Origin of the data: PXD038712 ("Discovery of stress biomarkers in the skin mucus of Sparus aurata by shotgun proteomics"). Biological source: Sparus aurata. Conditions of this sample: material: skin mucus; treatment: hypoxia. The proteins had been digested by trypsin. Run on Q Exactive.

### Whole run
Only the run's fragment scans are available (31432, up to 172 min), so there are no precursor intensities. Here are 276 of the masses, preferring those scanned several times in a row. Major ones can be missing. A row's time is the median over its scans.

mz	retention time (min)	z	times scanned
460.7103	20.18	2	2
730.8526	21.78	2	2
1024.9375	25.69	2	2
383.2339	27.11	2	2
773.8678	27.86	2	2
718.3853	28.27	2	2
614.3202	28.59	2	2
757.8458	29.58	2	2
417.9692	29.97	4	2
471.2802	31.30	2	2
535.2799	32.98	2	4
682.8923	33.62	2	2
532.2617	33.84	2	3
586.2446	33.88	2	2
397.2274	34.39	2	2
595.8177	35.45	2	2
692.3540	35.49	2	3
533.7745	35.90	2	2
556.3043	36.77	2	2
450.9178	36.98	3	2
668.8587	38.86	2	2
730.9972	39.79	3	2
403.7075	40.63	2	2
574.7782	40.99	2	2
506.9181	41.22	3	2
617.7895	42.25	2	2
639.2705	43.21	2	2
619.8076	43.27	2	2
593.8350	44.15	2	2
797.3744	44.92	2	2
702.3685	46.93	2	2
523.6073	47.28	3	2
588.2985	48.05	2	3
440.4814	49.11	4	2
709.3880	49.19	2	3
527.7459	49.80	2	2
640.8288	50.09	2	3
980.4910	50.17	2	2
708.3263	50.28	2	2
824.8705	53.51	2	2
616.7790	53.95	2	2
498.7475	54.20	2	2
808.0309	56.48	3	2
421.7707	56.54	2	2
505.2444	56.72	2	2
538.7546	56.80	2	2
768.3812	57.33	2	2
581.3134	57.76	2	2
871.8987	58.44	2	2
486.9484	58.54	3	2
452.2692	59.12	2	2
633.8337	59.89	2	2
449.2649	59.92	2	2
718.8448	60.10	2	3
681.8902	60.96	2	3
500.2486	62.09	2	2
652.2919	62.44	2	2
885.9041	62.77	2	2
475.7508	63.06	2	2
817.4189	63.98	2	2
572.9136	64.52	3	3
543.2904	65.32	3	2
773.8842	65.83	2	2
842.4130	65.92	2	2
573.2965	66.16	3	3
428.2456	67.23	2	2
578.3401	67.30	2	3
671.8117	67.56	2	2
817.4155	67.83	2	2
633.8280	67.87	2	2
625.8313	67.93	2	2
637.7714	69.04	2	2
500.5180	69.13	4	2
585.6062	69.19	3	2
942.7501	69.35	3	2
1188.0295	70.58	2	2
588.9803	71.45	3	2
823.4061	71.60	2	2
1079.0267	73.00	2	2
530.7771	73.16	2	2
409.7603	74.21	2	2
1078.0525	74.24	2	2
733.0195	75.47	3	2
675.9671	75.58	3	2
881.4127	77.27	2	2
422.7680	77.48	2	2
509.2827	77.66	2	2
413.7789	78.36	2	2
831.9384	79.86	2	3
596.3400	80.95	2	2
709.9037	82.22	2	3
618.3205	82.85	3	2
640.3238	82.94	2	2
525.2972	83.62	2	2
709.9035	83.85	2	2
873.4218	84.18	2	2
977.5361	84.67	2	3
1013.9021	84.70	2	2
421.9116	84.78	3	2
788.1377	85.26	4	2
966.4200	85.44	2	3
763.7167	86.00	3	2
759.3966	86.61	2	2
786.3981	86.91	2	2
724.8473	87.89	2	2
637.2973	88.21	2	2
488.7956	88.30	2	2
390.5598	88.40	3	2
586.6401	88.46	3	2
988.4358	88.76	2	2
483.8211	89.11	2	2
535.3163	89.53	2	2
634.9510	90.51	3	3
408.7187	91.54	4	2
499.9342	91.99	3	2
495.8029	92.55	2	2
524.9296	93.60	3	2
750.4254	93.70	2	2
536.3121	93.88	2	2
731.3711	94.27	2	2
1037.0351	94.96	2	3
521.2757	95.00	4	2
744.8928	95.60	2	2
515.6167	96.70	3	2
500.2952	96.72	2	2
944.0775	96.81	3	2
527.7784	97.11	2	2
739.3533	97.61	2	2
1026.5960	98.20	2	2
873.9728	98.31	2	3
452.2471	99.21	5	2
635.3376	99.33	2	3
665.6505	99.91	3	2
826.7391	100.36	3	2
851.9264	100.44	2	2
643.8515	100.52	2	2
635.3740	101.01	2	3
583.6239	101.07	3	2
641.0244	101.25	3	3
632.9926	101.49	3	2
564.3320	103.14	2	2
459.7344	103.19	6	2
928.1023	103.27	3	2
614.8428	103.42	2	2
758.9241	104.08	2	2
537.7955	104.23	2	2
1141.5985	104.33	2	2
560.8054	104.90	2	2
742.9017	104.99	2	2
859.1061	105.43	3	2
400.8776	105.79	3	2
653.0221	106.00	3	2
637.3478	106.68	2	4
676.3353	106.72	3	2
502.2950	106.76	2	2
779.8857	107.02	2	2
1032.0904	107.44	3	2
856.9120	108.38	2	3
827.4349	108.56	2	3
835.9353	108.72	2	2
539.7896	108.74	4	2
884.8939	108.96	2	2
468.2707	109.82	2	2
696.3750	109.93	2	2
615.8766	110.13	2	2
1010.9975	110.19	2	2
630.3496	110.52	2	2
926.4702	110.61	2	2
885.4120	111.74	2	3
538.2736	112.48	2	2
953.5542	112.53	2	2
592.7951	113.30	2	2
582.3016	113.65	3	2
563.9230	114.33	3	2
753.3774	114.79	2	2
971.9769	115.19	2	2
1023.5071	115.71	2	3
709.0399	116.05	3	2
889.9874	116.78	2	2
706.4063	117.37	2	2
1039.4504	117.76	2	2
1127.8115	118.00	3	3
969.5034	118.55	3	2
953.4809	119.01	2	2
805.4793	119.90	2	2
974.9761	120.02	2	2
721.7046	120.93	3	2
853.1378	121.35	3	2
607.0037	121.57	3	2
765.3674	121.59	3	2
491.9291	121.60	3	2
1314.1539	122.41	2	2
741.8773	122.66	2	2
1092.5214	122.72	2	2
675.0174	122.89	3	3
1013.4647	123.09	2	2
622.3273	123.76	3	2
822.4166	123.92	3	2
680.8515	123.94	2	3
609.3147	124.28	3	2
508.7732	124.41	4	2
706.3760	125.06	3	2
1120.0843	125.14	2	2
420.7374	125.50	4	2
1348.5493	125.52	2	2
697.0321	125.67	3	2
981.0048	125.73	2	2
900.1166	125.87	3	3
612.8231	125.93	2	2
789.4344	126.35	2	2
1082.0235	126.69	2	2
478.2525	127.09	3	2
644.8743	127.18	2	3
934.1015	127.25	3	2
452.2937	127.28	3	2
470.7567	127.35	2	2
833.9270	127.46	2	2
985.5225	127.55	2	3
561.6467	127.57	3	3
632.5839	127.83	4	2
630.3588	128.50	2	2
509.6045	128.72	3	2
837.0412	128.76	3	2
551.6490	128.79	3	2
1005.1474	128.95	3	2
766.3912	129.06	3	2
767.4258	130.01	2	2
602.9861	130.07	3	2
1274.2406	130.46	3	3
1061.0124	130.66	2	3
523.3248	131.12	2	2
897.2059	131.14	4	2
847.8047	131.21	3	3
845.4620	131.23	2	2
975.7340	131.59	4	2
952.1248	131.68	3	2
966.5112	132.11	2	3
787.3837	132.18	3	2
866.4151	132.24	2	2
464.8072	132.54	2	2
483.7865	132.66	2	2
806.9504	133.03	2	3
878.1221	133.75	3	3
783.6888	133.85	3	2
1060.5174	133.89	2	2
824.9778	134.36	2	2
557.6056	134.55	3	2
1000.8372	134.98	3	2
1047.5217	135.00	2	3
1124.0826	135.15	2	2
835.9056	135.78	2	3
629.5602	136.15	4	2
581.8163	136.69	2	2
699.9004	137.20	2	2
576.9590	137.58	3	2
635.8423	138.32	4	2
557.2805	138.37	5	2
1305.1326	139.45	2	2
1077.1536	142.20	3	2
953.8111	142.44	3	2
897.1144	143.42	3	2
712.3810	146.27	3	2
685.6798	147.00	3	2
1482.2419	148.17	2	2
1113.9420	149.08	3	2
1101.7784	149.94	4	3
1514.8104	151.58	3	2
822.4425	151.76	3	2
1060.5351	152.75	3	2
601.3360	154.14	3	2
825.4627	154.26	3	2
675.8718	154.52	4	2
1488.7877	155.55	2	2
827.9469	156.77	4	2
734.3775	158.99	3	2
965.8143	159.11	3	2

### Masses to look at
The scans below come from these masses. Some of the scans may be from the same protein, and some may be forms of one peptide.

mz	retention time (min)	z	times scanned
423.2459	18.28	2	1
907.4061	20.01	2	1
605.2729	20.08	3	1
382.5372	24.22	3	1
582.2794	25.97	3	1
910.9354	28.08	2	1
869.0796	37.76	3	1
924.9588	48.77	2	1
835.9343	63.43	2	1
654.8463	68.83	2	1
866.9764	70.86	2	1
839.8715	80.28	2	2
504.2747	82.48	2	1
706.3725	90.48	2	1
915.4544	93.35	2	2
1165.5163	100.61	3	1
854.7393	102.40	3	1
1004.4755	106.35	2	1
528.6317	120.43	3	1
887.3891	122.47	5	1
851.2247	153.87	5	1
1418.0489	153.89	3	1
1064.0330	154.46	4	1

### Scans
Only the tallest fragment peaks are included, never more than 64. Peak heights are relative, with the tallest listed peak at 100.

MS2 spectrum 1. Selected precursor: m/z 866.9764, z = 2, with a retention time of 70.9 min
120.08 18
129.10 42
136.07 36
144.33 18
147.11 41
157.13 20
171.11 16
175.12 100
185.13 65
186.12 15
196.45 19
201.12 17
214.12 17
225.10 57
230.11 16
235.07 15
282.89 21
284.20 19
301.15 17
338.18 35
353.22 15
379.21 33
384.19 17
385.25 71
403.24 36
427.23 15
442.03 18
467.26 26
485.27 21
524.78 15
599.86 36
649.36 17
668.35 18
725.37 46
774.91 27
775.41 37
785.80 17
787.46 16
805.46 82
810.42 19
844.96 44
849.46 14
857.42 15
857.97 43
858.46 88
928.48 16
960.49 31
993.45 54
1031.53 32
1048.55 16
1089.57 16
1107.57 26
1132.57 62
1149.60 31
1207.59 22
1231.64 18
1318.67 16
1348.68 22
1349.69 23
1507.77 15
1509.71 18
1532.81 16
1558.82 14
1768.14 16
ID: LAVNSVTAGDYTRPLR
P(correct): 0.90
Source protein: Translin (TSN, A0A671XMP1)
Identified fragments: 175.12 -> y1; 858.46 -> precursor-NH3^2; 805.46 -> y6; 385.25 -> y3; 185.13 -> b2; 1132.57 -> y10-NH3; 725.37 -> y13^2; 857.97 -> precursor-H2O^2; 775.41 -> y14^2 13C; 136.07 -> Imm-Y; 1031.53 -> y9-NH3; 960.49 -> y8-NH3; 1149.60 -> y10; 774.91 -> y14^2; 467.26 -> b5-H2O; 1349.69 -> b13 13C; 1348.68 -> b13; 485.27 -> b5; 157.13 -> a2; 810.42 -> y15^2; 284.20 -> b3; 668.35 -> y12^2; 1231.64 -> y11-NH3; 301.15 -> internal VNS; 214.12 -> internal VN; 201.12 -> internal VT; 928.48 -> b10; 171.11 -> internal AV; 1318.67 -> y12-NH3; 1048.55 -> y9; 787.46 -> y6-H2O; 230.11 -> internal TAG; 524.78 -> y9^2; 186.12 -> internal VN-CO; 1558.82 -> b15

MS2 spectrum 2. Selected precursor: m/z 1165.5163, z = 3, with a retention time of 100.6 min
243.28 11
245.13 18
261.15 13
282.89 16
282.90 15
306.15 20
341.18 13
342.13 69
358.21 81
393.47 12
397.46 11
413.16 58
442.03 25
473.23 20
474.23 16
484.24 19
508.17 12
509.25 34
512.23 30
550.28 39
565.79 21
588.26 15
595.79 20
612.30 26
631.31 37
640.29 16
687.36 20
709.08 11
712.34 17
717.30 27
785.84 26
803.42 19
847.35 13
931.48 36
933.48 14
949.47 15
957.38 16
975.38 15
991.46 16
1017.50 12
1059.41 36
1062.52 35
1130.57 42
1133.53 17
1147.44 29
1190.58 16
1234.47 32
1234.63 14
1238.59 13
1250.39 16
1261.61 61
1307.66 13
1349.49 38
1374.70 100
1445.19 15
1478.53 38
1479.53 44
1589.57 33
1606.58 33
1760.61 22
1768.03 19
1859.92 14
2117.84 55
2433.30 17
ID: unknown

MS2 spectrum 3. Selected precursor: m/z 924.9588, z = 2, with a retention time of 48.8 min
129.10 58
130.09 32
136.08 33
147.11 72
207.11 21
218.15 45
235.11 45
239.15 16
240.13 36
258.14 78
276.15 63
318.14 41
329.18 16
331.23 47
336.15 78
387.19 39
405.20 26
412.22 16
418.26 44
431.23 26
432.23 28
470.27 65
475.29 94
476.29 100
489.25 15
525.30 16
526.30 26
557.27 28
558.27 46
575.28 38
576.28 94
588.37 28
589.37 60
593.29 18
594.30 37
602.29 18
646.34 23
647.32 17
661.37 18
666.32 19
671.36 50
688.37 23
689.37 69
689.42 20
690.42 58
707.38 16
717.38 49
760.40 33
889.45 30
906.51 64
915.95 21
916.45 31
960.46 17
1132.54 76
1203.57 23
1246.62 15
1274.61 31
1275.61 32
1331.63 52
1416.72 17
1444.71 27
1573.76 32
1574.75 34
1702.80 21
ID: VRVDQYQGADAAGLEEK
P(correct): 0.99
Source protein: Thioredoxin-like 1 (TXNL1, A0A671V7N9)
Identified fragments: 258.14 -> y2-H2O; 1132.54 -> b10; 147.11 -> y1; 470.27 -> b4; 276.15 -> y2; 129.10 -> y1-H2O; 1331.63 -> b13; 717.38 -> y7; 558.27 -> y5-NH3; 387.19 -> y3-H2O; 1574.75 -> b15 13C; 136.08 -> Imm-Y; 130.09 -> y1-NH3; 1275.61 -> b12 13C; 1573.76 -> b15; 1274.61 -> b12; 916.45 -> precursor-NH3^2; 889.45 -> b7; 1444.71 -> b14; 405.20 -> y3; 646.34 -> y6; 1203.57 -> b11; 1702.80 -> b16; 915.95 -> precursor-H2O^2; 666.32 -> b13^2; 602.29 -> b11^2; 1416.72 -> a14; 960.46 -> y10; 239.15 -> b2-NH3; 1246.62 -> a12

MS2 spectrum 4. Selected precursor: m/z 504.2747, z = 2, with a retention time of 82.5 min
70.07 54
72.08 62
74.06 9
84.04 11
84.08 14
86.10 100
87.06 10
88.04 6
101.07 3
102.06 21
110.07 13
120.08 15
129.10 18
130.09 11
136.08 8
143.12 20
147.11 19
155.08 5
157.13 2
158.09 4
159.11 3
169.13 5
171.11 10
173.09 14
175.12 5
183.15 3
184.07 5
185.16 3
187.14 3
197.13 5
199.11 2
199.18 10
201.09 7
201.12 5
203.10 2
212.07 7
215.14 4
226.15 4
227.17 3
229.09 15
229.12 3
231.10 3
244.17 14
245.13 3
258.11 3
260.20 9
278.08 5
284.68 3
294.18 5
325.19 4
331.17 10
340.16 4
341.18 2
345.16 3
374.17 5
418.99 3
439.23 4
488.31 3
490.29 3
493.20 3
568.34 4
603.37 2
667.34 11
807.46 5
ID: AEGFLTELK
P(correct): 0.85
Also possible: something else - 0.15
Source protein: Zinc finger protein RFP-like (LOC115595151, A0A671Z2P3)
Identified fragments: 86.10 -> Imm-L/I; 102.06 -> Imm-E; 147.11 -> y1; 129.10 -> y1-H2O; 120.08 -> Imm-F; 173.09 -> a2; 84.08 -> Imm-K-NH3; 84.04 -> Imm-E-H2O; 130.09 -> y1-NH3; 260.20 -> y2; 74.06 -> Imm-T; 201.09 -> b2; 807.46 -> y7; 258.11 -> b3; 490.29 -> y4; 603.37 -> y5

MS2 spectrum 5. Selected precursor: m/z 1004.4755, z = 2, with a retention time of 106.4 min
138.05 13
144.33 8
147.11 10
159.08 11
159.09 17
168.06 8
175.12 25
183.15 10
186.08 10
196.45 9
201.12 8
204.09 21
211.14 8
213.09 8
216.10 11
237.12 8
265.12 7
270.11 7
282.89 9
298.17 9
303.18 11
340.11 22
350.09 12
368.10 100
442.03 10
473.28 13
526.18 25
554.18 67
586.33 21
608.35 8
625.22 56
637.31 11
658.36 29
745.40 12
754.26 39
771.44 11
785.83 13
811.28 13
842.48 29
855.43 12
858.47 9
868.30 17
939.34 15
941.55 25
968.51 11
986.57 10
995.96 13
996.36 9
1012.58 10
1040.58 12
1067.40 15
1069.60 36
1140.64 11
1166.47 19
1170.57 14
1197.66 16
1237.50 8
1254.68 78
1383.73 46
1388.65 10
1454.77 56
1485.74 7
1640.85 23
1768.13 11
ID: C(pyrocam)SHWAEGGAGAVALGQAVQR
P(correct): 0.70
Also possible: something else - 0.30
Source protein: C-1-tetrahydrofolate synthase, cytoplasmic (MTHFD1, A0A671XDP8), if the peptide is right
Identified fragments: 368.10 -> b3; 1254.68 -> y14; 554.18 -> b4; 625.22 -> b5; 1454.77 -> y16; 1383.73 -> y15; 754.26 -> b6; 1069.60 -> y11; 658.36 -> y6; 842.48 -> y8; 175.12 -> y1; 526.18 -> a4; 941.55 -> y9; 1640.85 -> y17; 340.11 -> a3; 1166.47 -> b12; 868.30 -> b8; 159.09 -> Imm-W; 1197.66 -> y13; 939.34 -> b9; 1067.40 -> b11; 995.96 -> precursor-NH3^2; 811.28 -> b7; 473.28 -> y4; 350.09 -> b3-H2O; 303.18 -> y2; 771.44 -> y7; 1140.64 -> y12; 1012.58 -> y10; 996.36 -> b10; 1237.50 -> b13

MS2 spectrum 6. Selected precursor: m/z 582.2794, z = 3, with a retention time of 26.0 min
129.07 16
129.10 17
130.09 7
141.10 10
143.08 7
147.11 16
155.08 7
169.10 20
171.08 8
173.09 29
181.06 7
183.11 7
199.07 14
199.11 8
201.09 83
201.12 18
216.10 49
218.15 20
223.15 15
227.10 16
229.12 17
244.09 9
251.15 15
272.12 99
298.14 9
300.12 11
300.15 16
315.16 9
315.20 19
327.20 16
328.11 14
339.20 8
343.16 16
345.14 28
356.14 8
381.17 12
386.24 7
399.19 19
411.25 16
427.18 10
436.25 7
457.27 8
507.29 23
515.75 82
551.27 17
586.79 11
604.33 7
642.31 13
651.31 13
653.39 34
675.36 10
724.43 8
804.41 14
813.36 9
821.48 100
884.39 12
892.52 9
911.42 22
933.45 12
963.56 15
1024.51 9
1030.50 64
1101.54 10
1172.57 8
ID: unidentified

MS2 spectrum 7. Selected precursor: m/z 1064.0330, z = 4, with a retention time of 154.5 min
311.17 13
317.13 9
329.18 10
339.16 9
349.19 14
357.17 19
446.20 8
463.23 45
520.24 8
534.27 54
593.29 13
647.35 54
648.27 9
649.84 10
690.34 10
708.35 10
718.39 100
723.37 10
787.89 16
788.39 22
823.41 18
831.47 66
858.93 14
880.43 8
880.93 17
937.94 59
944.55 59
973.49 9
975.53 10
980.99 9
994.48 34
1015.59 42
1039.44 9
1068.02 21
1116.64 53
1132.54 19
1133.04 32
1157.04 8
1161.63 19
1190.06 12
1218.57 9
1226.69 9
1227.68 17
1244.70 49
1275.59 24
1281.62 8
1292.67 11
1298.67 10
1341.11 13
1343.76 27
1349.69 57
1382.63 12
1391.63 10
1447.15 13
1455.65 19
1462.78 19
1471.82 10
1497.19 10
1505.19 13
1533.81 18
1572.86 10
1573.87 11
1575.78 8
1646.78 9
ID: ATTTYGLKPHDIFEANDLFEN(deam)GNMTQVQTALLALANMAK
P(correct): 0.95
Source protein: Calponin (cnn2, A0A671UK19)
Identified fragments: 718.39 -> y7; 831.47 -> y8; 937.94 -> b17^2; 944.55 -> y9; 647.35 -> y6; 534.27 -> y5; 1116.64 -> y11; 1244.70 -> y12; 463.23 -> y4; 1015.59 -> y10; 994.48 -> b18^2; 1133.04 -> b20^2 13C; 1343.76 -> y13; 1275.59 -> b23^2; 788.39 -> b14^2 13C; 1068.02 -> b19^2; 357.17 -> b4-H2O; 1455.65 -> b26^2; 1132.54 -> b20^2; 823.41 -> b15^2; 880.93 -> b16^2 13C; 787.89 -> b14^2; 349.19 -> y3; 1505.19 -> b27^2; 593.29 -> b11^2; 1341.11 -> b24^2; 1447.15 -> b26-NH3^2; 311.17 -> internal TQV-H2O; 1382.63 -> b25-H2O^2; 1190.06 -> b21^2; 1573.87 -> y15 13C; 1471.82 -> y14; 723.37 -> b13^2; 1298.67 -> b12; 329.18 -> internal TQV; 1572.86 -> y15; 690.34 -> b7-H2O; 649.84 -> b12^2; 1391.63 -> b25^2; 708.35 -> b7; 1218.57 -> b22^2; 317.13 -> internal ANM; 1226.69 -> y12-H2O; 446.20 -> y4-NH3; 880.43 -> b16^2; 520.24 -> b5-H2O

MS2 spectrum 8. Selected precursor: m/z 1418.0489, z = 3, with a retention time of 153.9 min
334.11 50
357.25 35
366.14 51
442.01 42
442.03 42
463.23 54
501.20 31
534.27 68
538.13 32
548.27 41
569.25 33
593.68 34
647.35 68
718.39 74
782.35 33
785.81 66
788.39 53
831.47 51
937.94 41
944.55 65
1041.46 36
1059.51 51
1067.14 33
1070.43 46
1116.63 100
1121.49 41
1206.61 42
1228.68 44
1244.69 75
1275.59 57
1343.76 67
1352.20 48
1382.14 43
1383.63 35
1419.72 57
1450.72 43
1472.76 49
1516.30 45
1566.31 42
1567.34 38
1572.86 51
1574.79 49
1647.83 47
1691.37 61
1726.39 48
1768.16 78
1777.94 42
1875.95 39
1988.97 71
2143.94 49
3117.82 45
Against scan 7, this peptide measures about 0.98 Da lighter. Recurring here: that scan's y6, y7, y8, y9, y11, y12, y13 and y15.
ID: ATTTYGLKPHDIFEANDLFENGNMTQVQTALLALANMAK
P(correct): 0.90
Source protein: Calponin (cnn2, A0A671UK19)
Identified fragments: 1116.63 -> y11; 1244.69 -> y12; 718.39 -> y7; 647.35 -> y6; 534.27 -> y5; 1343.76 -> y13; 944.55 -> y9; 463.23 -> y4; 831.47 -> y8; 1059.51 -> b19-NH3^2; 1572.86 -> y15; 1574.79 -> b14; 1382.14 -> b25-H2O^2; 937.94 -> b17^2

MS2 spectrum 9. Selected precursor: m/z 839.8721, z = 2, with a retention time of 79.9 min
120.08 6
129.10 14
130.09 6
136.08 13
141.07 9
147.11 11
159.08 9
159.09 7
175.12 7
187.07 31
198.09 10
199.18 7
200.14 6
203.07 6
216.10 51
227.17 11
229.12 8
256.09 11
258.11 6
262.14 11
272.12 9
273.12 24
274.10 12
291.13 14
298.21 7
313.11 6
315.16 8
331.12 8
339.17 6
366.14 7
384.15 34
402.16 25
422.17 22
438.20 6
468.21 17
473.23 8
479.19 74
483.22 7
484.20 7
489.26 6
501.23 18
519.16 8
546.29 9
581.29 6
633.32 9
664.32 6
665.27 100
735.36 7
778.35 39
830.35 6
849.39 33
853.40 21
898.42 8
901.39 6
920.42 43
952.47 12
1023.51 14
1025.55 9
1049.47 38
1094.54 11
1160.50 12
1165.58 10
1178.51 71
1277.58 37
ID: ADSQVEEAAIWGC(cam)DK
P(correct): 0.99
Source protein: Profilin (LOC115578193, A0A671WUP5)
Identified fragments: 665.27 -> y5; 479.19 -> y4; 1178.51 -> y10; 216.10 -> internal SQ; 920.42 -> y8; 778.35 -> y6; 1049.47 -> y9; 1277.58 -> y11; 384.15 -> b4-H2O; 849.39 -> y7; 187.07 -> b2; 402.16 -> b4; 422.17 -> y3; 501.23 -> b5; 129.10 -> y1-H2O; 274.10 -> b3; 1160.50 -> y10-H2O; 256.09 -> b3-H2O; 262.14 -> y2; 147.11 -> y1; 198.09 -> internal SQ-H2O; 159.08 -> a2; 272.12 -> internal EAA; 229.12 -> internal VE; 473.23 -> a5; 331.12 -> internal DSQ; 315.16 -> internal SQV; 519.16 -> internal WGC(cam)D; 159.09 -> Imm-W; 484.20 -> b5-NH3; 483.22 -> b5-H2O; 313.11 -> internal DSQ-H2O; 830.35 -> b8; 130.09 -> y1-NH3; 901.39 -> b9; 203.07 -> internal DS

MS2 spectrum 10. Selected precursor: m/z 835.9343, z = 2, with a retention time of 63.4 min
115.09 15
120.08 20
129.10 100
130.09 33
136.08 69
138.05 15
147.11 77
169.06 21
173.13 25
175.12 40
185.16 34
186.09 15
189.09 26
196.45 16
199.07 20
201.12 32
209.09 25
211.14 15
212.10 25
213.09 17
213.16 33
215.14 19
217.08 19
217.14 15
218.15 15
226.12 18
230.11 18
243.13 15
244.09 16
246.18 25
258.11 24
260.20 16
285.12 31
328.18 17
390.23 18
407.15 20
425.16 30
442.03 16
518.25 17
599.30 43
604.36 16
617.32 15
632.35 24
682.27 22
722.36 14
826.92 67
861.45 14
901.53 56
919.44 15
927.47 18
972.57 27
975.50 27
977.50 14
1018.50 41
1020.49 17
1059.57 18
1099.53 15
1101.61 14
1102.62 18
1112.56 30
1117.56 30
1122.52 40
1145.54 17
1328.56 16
ID: QPDTQEAPSITLATAK
P(correct): 0.99
Source protein: Pinin (pnn, A0A671XCQ9)
Identified fragments: 129.10 -> y1-H2O; 147.11 -> y1; 826.92 -> precursor-H2O^2; 901.53 -> y9; 130.09 -> y1-NH3; 201.12 -> y2-NH3; 425.16 -> b4-NH3; 972.57 -> y10; 209.09 -> b2-NH3; 682.27 -> b6-NH3; 390.23 -> y4; 226.12 -> b2; 1102.62 -> y11 13C; 604.36 -> y6; 218.15 -> y2; 1101.61 -> y11

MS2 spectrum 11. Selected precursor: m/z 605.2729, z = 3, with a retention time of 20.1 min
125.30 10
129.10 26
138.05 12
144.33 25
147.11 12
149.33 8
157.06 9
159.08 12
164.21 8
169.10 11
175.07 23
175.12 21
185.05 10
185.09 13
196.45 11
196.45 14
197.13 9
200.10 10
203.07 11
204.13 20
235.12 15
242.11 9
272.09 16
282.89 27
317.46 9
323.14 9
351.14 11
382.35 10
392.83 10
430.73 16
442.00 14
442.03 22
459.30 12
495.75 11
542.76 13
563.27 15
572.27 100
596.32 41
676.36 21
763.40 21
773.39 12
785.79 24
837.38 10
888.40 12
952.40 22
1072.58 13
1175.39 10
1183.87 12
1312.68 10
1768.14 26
ID: DSSSTSSASSGPSAGGSTVGK
P(correct): 0.90
Source protein: HECT domain containing 3 (HECTD3, A0A671WIB7)
Identified fragments: 129.10 -> y1-H2O; 175.07 -> a2; 676.36 -> y8; 763.40 -> y9; 204.13 -> y2; 430.73 -> y10^2; 272.09 -> b3-H2O; 147.11 -> y1; 203.07 -> b2; 185.05 -> b2-H2O

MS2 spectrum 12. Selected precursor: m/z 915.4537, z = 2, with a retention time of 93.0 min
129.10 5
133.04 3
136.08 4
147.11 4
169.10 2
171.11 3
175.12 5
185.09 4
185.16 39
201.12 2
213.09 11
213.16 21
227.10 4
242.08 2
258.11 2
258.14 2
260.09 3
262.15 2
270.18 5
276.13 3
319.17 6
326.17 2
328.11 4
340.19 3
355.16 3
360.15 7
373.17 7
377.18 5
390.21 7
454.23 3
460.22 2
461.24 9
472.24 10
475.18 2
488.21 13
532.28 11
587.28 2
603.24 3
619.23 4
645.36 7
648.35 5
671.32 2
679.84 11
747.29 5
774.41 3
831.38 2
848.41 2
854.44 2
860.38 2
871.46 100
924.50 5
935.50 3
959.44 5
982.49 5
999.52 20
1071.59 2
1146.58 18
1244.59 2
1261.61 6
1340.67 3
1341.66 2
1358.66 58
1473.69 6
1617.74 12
ID: VIGSDPDFQPELAAAGSR
P(correct): 0.99
Source protein: Thioredoxin-like 1 (TXNL1, A0A671V7N9)
Identified fragments: 871.46 -> y9; 1358.66 -> y13; 185.16 -> a2; 213.16 -> b2; 999.52 -> y10; 1146.58 -> y11; 488.21 -> internal PDFQ; 1617.74 -> y16; 213.09 -> internal DP; 532.28 -> y6; 679.84 -> y13^2; 472.24 -> b5; 461.24 -> y5; 373.17 -> internal IGSD; 390.21 -> y4; 645.36 -> y7; 360.15 -> internal PDF; 1473.69 -> y14; 319.17 -> y3; 1261.61 -> y12; 270.18 -> b3; 982.49 -> y10-NH3; 175.12 -> y1; 959.44 -> b9; 328.11 -> internal DPD; 185.09 -> internal DP-CO; 227.10 -> internal PE; 171.11 -> internal IG; 454.23 -> b5-H2O; 774.41 -> y8; 355.16 -> internal QPE; 260.09 -> internal GSD; 276.13 -> internal FQ; 340.19 -> internal PEL; 262.15 -> y2; 831.38 -> b8; 1244.59 -> y12-NH3; 242.08 -> internal GSD-H2O; 671.32 -> y13-NH3^2; 475.18 -> internal DPDF; 258.14 -> internal IGS; 854.44 -> y9-NH3

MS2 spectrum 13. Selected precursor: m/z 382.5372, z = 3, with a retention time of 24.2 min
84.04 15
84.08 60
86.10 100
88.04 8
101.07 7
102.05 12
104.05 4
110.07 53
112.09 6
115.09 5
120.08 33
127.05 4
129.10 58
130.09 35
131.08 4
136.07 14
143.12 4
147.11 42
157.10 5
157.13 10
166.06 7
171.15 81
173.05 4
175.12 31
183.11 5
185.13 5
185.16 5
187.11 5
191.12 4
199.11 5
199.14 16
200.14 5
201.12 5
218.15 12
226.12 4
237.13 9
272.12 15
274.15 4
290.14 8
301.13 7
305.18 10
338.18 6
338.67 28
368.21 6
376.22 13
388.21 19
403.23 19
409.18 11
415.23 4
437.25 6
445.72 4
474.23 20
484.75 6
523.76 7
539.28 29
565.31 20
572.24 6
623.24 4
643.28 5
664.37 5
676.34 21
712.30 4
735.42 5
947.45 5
ID: VVGDVHYASAK
P(correct): 0.99
Source protein: C-1-tetrahydrofolate synthase, cytoplasmic (MTHFD1, A0A671XDP8)
Identified fragments: 171.15 -> a2; 84.08 -> Imm-K-NH3; 129.10 -> y1-H2O; 110.07 -> Imm-H; 147.11 -> y1; 130.09 -> y1-NH3; 539.28 -> y5; 338.67 -> y6^2; 676.34 -> y6; 474.23 -> y9^2; 388.21 -> y7^2; 199.14 -> b2; 272.12 -> internal VGD; 136.07 -> Imm-Y; 376.22 -> y4; 218.15 -> y2; 409.18 -> internal GDVH; 305.18 -> y3; 237.13 -> internal VH; 88.04 -> Imm-D; 301.13 -> internal HY; 523.76 -> y10^2; 157.10 -> internal VG; 201.12 -> y2-NH3; 200.14 -> y2-H2O; 947.45 -> y9; 445.72 -> y8^2; 173.05 -> internal GD

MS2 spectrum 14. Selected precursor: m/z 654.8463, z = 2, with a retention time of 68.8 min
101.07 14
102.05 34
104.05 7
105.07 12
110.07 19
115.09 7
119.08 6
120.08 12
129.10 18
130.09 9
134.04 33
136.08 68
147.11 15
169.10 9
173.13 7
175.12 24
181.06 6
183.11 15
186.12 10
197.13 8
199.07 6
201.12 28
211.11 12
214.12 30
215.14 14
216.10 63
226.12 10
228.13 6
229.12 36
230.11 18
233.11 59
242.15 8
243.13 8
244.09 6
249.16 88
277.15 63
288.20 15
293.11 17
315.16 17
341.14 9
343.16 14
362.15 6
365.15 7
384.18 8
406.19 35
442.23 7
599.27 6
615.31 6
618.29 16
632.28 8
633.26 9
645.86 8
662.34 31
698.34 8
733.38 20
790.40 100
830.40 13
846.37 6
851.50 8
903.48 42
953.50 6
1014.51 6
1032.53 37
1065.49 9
ID: LYEIGAGTSEIR
P(correct): 0.99
Source protein: Isovaleryl-CoA dehydrogenase, mitochondrial (IVD, A0A671YL62)
Identified fragments: 790.40 -> y8; 249.16 -> a2; 136.08 -> Imm-Y; 277.15 -> b2; 903.48 -> y9; 1032.53 -> y10; 406.19 -> b3; 102.05 -> Imm-E; 662.34 -> y6; 175.12 -> y1; 733.38 -> y7; 230.11 -> internal AGT; 293.11 -> internal YE; 288.20 -> y2; 215.14 -> internal EI-CO; 242.15 -> internal IGA; 243.13 -> internal EI; 1014.51 -> y10-H2O

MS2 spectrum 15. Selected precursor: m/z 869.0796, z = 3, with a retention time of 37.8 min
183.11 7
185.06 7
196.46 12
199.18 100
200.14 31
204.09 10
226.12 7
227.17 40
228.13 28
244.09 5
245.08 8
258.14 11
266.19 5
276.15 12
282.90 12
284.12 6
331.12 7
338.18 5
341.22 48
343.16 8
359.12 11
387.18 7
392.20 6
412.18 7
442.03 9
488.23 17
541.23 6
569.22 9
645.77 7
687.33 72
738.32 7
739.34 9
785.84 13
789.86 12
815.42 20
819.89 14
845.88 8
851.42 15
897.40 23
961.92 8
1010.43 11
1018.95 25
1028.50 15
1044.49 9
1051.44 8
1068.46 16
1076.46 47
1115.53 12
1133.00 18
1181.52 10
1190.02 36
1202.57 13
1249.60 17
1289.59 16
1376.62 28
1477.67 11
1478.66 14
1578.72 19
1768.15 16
ID: IINLDNESQTTSSSANDKPGEQEK
P(correct): 0.99
Source protein: WD repeat-containing protein 48 (WDR48, A0A671Y8L3)
Identified fragments: 199.18 -> a2; 687.33 -> y6; 341.22 -> b3; 1076.46 -> y20^2; 227.17 -> b2; 1190.02 -> y22^2; 200.14 -> internal IN-CO; 228.13 -> internal IN; 1376.62 -> y13; 1018.95 -> y19^2; 897.40 -> y17^2; 815.42 -> y7; 1578.72 -> y15; 1133.00 -> y21^2; 1289.59 -> y12; 1202.57 -> y11; 1115.53 -> y10; 276.15 -> y2; 789.86 -> y15^2; 1477.67 -> y14; 258.14 -> y2-H2O; 1010.43 -> y19-NH3^2; 359.12 -> internal DNE; 1181.52 -> y22-NH3^2; 739.34 -> y14^2; 1044.49 -> y9; 961.92 -> y18^2; 343.16 -> internal NLD; 331.12 -> internal NES; 387.18 -> y3-NH3; 412.18 -> internal PGEQ; 284.12 -> internal PGE; 244.09 -> internal NE

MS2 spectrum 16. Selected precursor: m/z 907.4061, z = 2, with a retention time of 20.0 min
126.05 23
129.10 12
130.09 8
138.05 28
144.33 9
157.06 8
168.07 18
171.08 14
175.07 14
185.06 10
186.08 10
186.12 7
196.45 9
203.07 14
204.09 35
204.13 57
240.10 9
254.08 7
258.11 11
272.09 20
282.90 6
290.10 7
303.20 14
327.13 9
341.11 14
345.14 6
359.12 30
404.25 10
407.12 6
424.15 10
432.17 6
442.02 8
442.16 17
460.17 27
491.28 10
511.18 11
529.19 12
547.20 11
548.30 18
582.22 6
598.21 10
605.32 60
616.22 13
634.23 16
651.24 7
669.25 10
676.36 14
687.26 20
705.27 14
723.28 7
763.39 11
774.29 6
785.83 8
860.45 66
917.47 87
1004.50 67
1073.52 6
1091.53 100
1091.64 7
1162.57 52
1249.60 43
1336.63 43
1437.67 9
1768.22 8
Same neutral mass as scan 11, in a different charge state and at about the same time. The peaks in common include scan 11's b2, y2, y8 and y9.
ID: DSSSTSSASSGPSAGGSTVGK
P(correct): 0.99
Source protein: HECT domain containing 3 (HECTD3, A0A671WIB7)
Identified fragments: 1091.53 -> y13; 917.47 -> y11; 1004.50 -> y12; 860.45 -> y10; 605.32 -> y7; 204.13 -> y2; 1162.57 -> y14; 1336.63 -> y16; 1249.60 -> y15; 359.12 -> b4-H2O; 460.17 -> b5-H2O; 272.09 -> b3-H2O; 548.30 -> y6; 634.23 -> b7-H2O; 303.20 -> y3; 676.36 -> y8; 705.27 -> b8-H2O; 203.07 -> b2; 175.07 -> a2; 129.10 -> y1-H2O; 763.39 -> y9; 547.20 -> b6-H2O; 491.28 -> y5; 404.25 -> y4; 185.06 -> b2-H2O; 1437.67 -> y17; 130.09 -> y1-NH3; 186.12 -> y2-H2O; 290.10 -> b3; 723.28 -> b8; 1073.52 -> y13-H2O

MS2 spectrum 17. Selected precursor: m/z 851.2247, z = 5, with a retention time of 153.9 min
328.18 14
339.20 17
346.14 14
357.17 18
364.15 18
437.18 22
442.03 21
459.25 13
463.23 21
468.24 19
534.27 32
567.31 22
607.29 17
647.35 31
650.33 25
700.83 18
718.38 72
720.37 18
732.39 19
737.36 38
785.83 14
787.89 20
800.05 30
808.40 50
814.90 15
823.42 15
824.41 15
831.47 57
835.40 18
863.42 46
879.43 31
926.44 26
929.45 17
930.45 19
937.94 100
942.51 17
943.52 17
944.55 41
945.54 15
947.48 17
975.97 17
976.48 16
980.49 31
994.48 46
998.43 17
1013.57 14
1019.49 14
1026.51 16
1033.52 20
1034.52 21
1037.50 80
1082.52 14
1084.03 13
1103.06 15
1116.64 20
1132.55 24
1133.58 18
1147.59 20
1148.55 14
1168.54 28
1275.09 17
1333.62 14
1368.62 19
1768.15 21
The same neutral mass as scan 8, in a different charge state and at about the same time. The peaks in common include that scan's b17^2, y4, y5, y6, y7, y8, y9 and y11.
ID: ATTTYGLKPHDIFEANDLFENGNMTQVQTALLALANMAK
P(correct): 0.90
Source protein: Calponin (cnn2, A0A671UK19)
Identified fragments: 937.94 -> b17^2; 718.38 -> y7; 831.47 -> y8; 994.48 -> b18^2; 944.55 -> y9; 534.27 -> y5; 647.35 -> y6; 1168.54 -> b11-NH3; 463.23 -> y4; 787.89 -> b14^2; 1116.64 -> y11; 357.17 -> b4-H2O; 1275.09 -> b23^2; 823.42 -> b15^2; 814.90 -> b15-NH3^2

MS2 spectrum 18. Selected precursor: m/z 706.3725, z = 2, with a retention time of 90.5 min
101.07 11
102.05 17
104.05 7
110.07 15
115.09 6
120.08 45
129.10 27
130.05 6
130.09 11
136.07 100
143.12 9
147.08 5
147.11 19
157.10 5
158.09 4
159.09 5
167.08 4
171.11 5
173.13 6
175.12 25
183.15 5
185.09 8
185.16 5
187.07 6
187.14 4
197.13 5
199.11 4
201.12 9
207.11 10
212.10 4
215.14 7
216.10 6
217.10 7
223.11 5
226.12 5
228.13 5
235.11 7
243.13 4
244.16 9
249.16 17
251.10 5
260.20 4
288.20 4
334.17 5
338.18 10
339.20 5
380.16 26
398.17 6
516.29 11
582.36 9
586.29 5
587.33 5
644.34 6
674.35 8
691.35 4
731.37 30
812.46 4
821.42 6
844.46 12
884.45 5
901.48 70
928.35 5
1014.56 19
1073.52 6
ID: FSYIGLSQNNLR
P(correct): 0.99
Source protein: RAN binding protein 9 (RANBP9, A0A671X349)
Identified fragments: 136.07 -> Imm-Y; 901.48 -> y8; 120.08 -> Imm-F; 731.37 -> y6; 380.16 -> b3-H2O; 175.12 -> y1; 1014.56 -> y9; 844.46 -> y7; 516.29 -> y4; 101.07 -> Imm-Q; 207.11 -> a2; 143.12 -> internal IG-CO; 201.12 -> internal LS; 235.11 -> b2; 217.10 -> b2-H2O; 644.34 -> y5; 398.17 -> b3; 173.13 -> internal LS-CO; 216.10 -> internal SQ; 251.10 -> internal SY; 223.11 -> internal SY-CO; 171.11 -> internal IG; 884.45 -> y8-NH3; 228.13 -> internal NL; 334.17 -> internal YIG; 158.09 -> y1-NH3; 288.20 -> y2

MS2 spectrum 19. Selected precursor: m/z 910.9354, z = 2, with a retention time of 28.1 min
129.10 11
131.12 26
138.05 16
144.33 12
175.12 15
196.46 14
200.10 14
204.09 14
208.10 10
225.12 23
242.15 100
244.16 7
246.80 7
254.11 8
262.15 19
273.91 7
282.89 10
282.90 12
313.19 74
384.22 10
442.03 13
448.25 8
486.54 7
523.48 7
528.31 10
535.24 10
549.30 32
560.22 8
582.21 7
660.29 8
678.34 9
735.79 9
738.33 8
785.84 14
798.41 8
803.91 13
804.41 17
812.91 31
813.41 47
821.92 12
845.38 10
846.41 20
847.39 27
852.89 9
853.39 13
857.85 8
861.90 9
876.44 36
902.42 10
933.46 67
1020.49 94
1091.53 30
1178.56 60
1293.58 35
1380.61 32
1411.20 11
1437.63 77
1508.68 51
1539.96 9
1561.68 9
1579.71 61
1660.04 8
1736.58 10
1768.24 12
ID: IQAAGSDSASGPTETSVSR
P(correct): 0.99
Source protein: Vacuolar protein sorting-associated protein 54 (VPS54, A0A671WEN0)
Identified fragments: 242.15 -> b2; 1020.49 -> y10; 1437.63 -> y15; 313.19 -> b3; 933.46 -> y9; 1579.71 -> y17; 1178.56 -> y12; 1508.68 -> y16; 876.44 -> y8; 1293.58 -> y13; 1380.61 -> y14; 549.30 -> y5; 1091.53 -> y11; 225.12 -> b2-NH3; 262.15 -> y2; 175.12 -> y1; 200.10 -> internal QA; 902.42 -> precursor-NH3^2; 384.22 -> b4; 845.38 -> y18-H2O^2; 678.34 -> y6; 448.25 -> y4

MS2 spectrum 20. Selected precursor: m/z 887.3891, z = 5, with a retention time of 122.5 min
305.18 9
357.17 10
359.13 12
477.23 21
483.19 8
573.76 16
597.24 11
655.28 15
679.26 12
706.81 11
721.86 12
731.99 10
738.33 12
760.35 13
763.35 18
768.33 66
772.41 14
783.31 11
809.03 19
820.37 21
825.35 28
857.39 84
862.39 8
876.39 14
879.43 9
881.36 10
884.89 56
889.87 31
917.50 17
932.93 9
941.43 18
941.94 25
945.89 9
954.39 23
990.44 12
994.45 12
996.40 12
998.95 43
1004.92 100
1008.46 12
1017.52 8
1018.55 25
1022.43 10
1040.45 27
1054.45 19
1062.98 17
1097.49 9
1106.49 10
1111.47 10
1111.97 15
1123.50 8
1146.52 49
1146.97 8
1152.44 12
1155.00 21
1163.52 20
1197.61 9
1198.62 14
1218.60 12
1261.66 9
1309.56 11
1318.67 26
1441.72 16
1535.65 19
ID: not identified

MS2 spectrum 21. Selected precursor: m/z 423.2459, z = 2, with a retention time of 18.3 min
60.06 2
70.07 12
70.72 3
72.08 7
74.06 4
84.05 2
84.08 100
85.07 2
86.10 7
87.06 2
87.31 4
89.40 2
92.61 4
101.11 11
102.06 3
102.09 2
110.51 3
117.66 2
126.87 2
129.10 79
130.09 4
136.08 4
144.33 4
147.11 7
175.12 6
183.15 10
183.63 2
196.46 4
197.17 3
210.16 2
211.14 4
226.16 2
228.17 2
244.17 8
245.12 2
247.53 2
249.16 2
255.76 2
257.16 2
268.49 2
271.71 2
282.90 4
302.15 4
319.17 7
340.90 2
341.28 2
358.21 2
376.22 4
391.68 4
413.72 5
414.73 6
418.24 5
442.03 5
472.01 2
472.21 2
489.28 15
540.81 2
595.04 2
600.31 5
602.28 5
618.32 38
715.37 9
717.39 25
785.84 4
ID: KVEAVGSR
P(correct): 0.99
Source protein: Peptidyl-prolyl cis-trans isomerase (LOC115592637, A0A671YP63)
Identified fragments: 84.08 -> Imm-K-NH3; 618.32 -> y6; 717.39 -> y7; 489.28 -> y5; 101.11 -> a1; 319.17 -> y3; 72.08 -> Imm-V; 414.73 -> precursor-NH3^2; 175.12 -> y1; 418.24 -> y4; 600.31 -> y6-H2O; 302.15 -> y3-NH3; 211.14 -> b2-NH3; 102.06 -> Imm-E; 228.17 -> b2; 84.05 -> Imm-E-H2O; 245.12 -> y2-NH3; 210.16 -> b2-H2O

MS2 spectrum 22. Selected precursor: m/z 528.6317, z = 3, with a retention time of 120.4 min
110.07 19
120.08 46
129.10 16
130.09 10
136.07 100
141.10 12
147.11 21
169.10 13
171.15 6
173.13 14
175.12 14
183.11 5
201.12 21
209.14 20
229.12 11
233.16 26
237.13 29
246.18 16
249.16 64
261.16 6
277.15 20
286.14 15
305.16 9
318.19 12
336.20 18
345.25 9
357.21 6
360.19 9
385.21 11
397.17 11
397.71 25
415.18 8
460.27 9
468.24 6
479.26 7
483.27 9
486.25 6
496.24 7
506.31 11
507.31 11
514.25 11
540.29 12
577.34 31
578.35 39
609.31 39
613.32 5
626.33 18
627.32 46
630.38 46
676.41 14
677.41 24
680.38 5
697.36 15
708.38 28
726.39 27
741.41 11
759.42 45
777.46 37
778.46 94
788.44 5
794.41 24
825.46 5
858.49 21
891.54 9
ID: HVVFGSVVEGLDVVK
P(correct): 0.99
Source protein: Peptidyl-prolyl cis-trans isomerase (LOC115592637, A0A671YP63)
Identified fragments: 627.32 -> b6; 630.38 -> y6; 120.08 -> Imm-F; 759.42 -> y7; 609.31 -> b6-H2O; 237.13 -> b2; 708.38 -> b7-H2O; 726.39 -> b7; 858.49 -> y8; 147.11 -> y1; 209.14 -> a2; 110.07 -> Imm-H; 336.20 -> b3; 129.10 -> y1-H2O; 246.18 -> y2; 286.14 -> internal VEG; 173.13 -> y3^2; 318.19 -> b3-H2O; 540.29 -> b5; 741.41 -> y7-H2O; 385.21 -> internal VVEG; 130.09 -> y1-NH3; 305.16 -> b6-H2O^2; 460.27 -> y4; 483.27 -> b4; 345.25 -> y3; 415.18 -> internal EGLD; 825.46 -> b8
Looks chimeric with: YLTVAAIFR, charge 2, m/z 527.31; its peaks: 175.12 -> y1; 277.15 -> b2; 506.31 -> y4; 577.34 -> y5; 676.41 -> y6; 777.46 -> y7

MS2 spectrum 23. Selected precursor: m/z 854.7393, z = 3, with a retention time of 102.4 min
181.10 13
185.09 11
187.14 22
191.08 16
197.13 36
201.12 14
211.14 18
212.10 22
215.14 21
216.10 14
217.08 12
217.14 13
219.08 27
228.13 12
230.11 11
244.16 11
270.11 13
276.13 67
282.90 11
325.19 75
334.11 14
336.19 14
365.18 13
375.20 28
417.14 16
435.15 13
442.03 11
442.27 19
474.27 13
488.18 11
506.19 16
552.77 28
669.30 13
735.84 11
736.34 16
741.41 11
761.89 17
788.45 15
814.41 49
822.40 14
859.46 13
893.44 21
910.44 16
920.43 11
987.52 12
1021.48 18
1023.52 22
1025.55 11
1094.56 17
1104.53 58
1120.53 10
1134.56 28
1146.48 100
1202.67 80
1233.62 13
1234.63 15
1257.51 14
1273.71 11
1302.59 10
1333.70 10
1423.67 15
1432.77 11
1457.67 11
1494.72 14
ID: LMTGEHIGALAM(ox)SEPNAGSDVVSMK selected as M+1
P(correct): 0.85
Also possible: something else - 0.15
Source protein: Isovaleryl-CoA dehydrogenase, mitochondrial (IVD, A0A671YL62)
Identified fragments: 1104.53 -> y11; 552.77 -> y11^2; 1023.52 -> b10; 893.44 -> y9; 1094.56 -> b11; 910.44 -> b9; 822.40 -> y8; 669.30 -> b6; 365.18 -> y3; 217.14 -> a2; 1457.67 -> b14; 1302.59 -> y13-H2O

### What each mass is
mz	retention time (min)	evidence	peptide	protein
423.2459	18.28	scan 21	KVEAVGSR	Peptidyl-prolyl cis-trans isomerase (A0A671YP63)
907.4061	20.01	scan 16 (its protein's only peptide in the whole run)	DSSSTSSASSGPSAGGSTVGK	HECTD3 (rests on one peptide)
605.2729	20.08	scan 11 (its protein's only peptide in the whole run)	DSSSTSSASSGPSAGGSTVGK	HECTD3 (rests on one peptide)
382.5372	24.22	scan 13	VVGDVHYASAK	MTHFD1
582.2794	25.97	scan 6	not assigned	-
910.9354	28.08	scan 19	IQAAGSDSASGPTETSVSR	VPS54
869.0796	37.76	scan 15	IINLDNESQTTSSSANDKPGEQEK	WDR48
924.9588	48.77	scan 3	VRVDQYQGADAAGLEEK	TXNL1
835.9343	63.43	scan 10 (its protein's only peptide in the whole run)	QPDTQEAPSITLATAK	pnn (rests on one peptide)
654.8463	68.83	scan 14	LYEIGAGTSEIR	IVD
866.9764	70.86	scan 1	LAVNSVTAGDYTRPLR	TSN
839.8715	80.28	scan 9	ADSQVEEAAIWGC(cam)DK	Profilin (A0A671WUP5)
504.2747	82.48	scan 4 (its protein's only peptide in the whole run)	AEGFLTELK	Zinc finger protein RFP-like (A0A671Z2P3) (rests on one peptide)
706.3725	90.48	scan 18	FSYIGLSQNNLR	RANBP9
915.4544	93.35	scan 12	VIGSDPDFQPELAAAGSR	TXNL1
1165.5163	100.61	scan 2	not assigned	-
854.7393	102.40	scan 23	LMTGEHIGALAM(ox)SEPNAGSDVVSMK selected as M+1	IVD
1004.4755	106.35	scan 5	C(pyrocam)SHWAEGGAGAVALGQAVQR (uncertain)	MTHFD1, if the peptide is right
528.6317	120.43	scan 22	HVVFGSVVEGLDVVK	Peptidyl-prolyl cis-trans isomerase (A0A671YP63)
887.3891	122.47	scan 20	not assigned	-
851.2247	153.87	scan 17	ATTTYGLKPHDIFEANDLFENGNMTQVQTALLALANMAK	cnn2
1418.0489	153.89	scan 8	ATTTYGLKPHDIFEANDLFENGNMTQVQTALLALANMAK	cnn2
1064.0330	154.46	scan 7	ATTTYGLKPHDIFEANDLFEN(deam)GNMTQVQTALLALANMAK	cnn2

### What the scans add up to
- Scans 3 and 12: 2 peptides of Thioredoxin-like 1 (TXNL1, A0A671V7N9). These scans cover residues 6-23 and 86-102 of its 337 residues.
- Scans 14 and 23: 2 peptides of Isovaleryl-CoA dehydrogenase, mitochondrial (IVD, A0A671YL62). These scans cover residues 149-173 and 393-404 of its 450 residues.
- Scans 21 and 22: 2 peptides of Peptidyl-prolyl cis-trans isomerase (LOC115592637, A0A671YP63). These scans cover residues 66-88 of its 104 residues.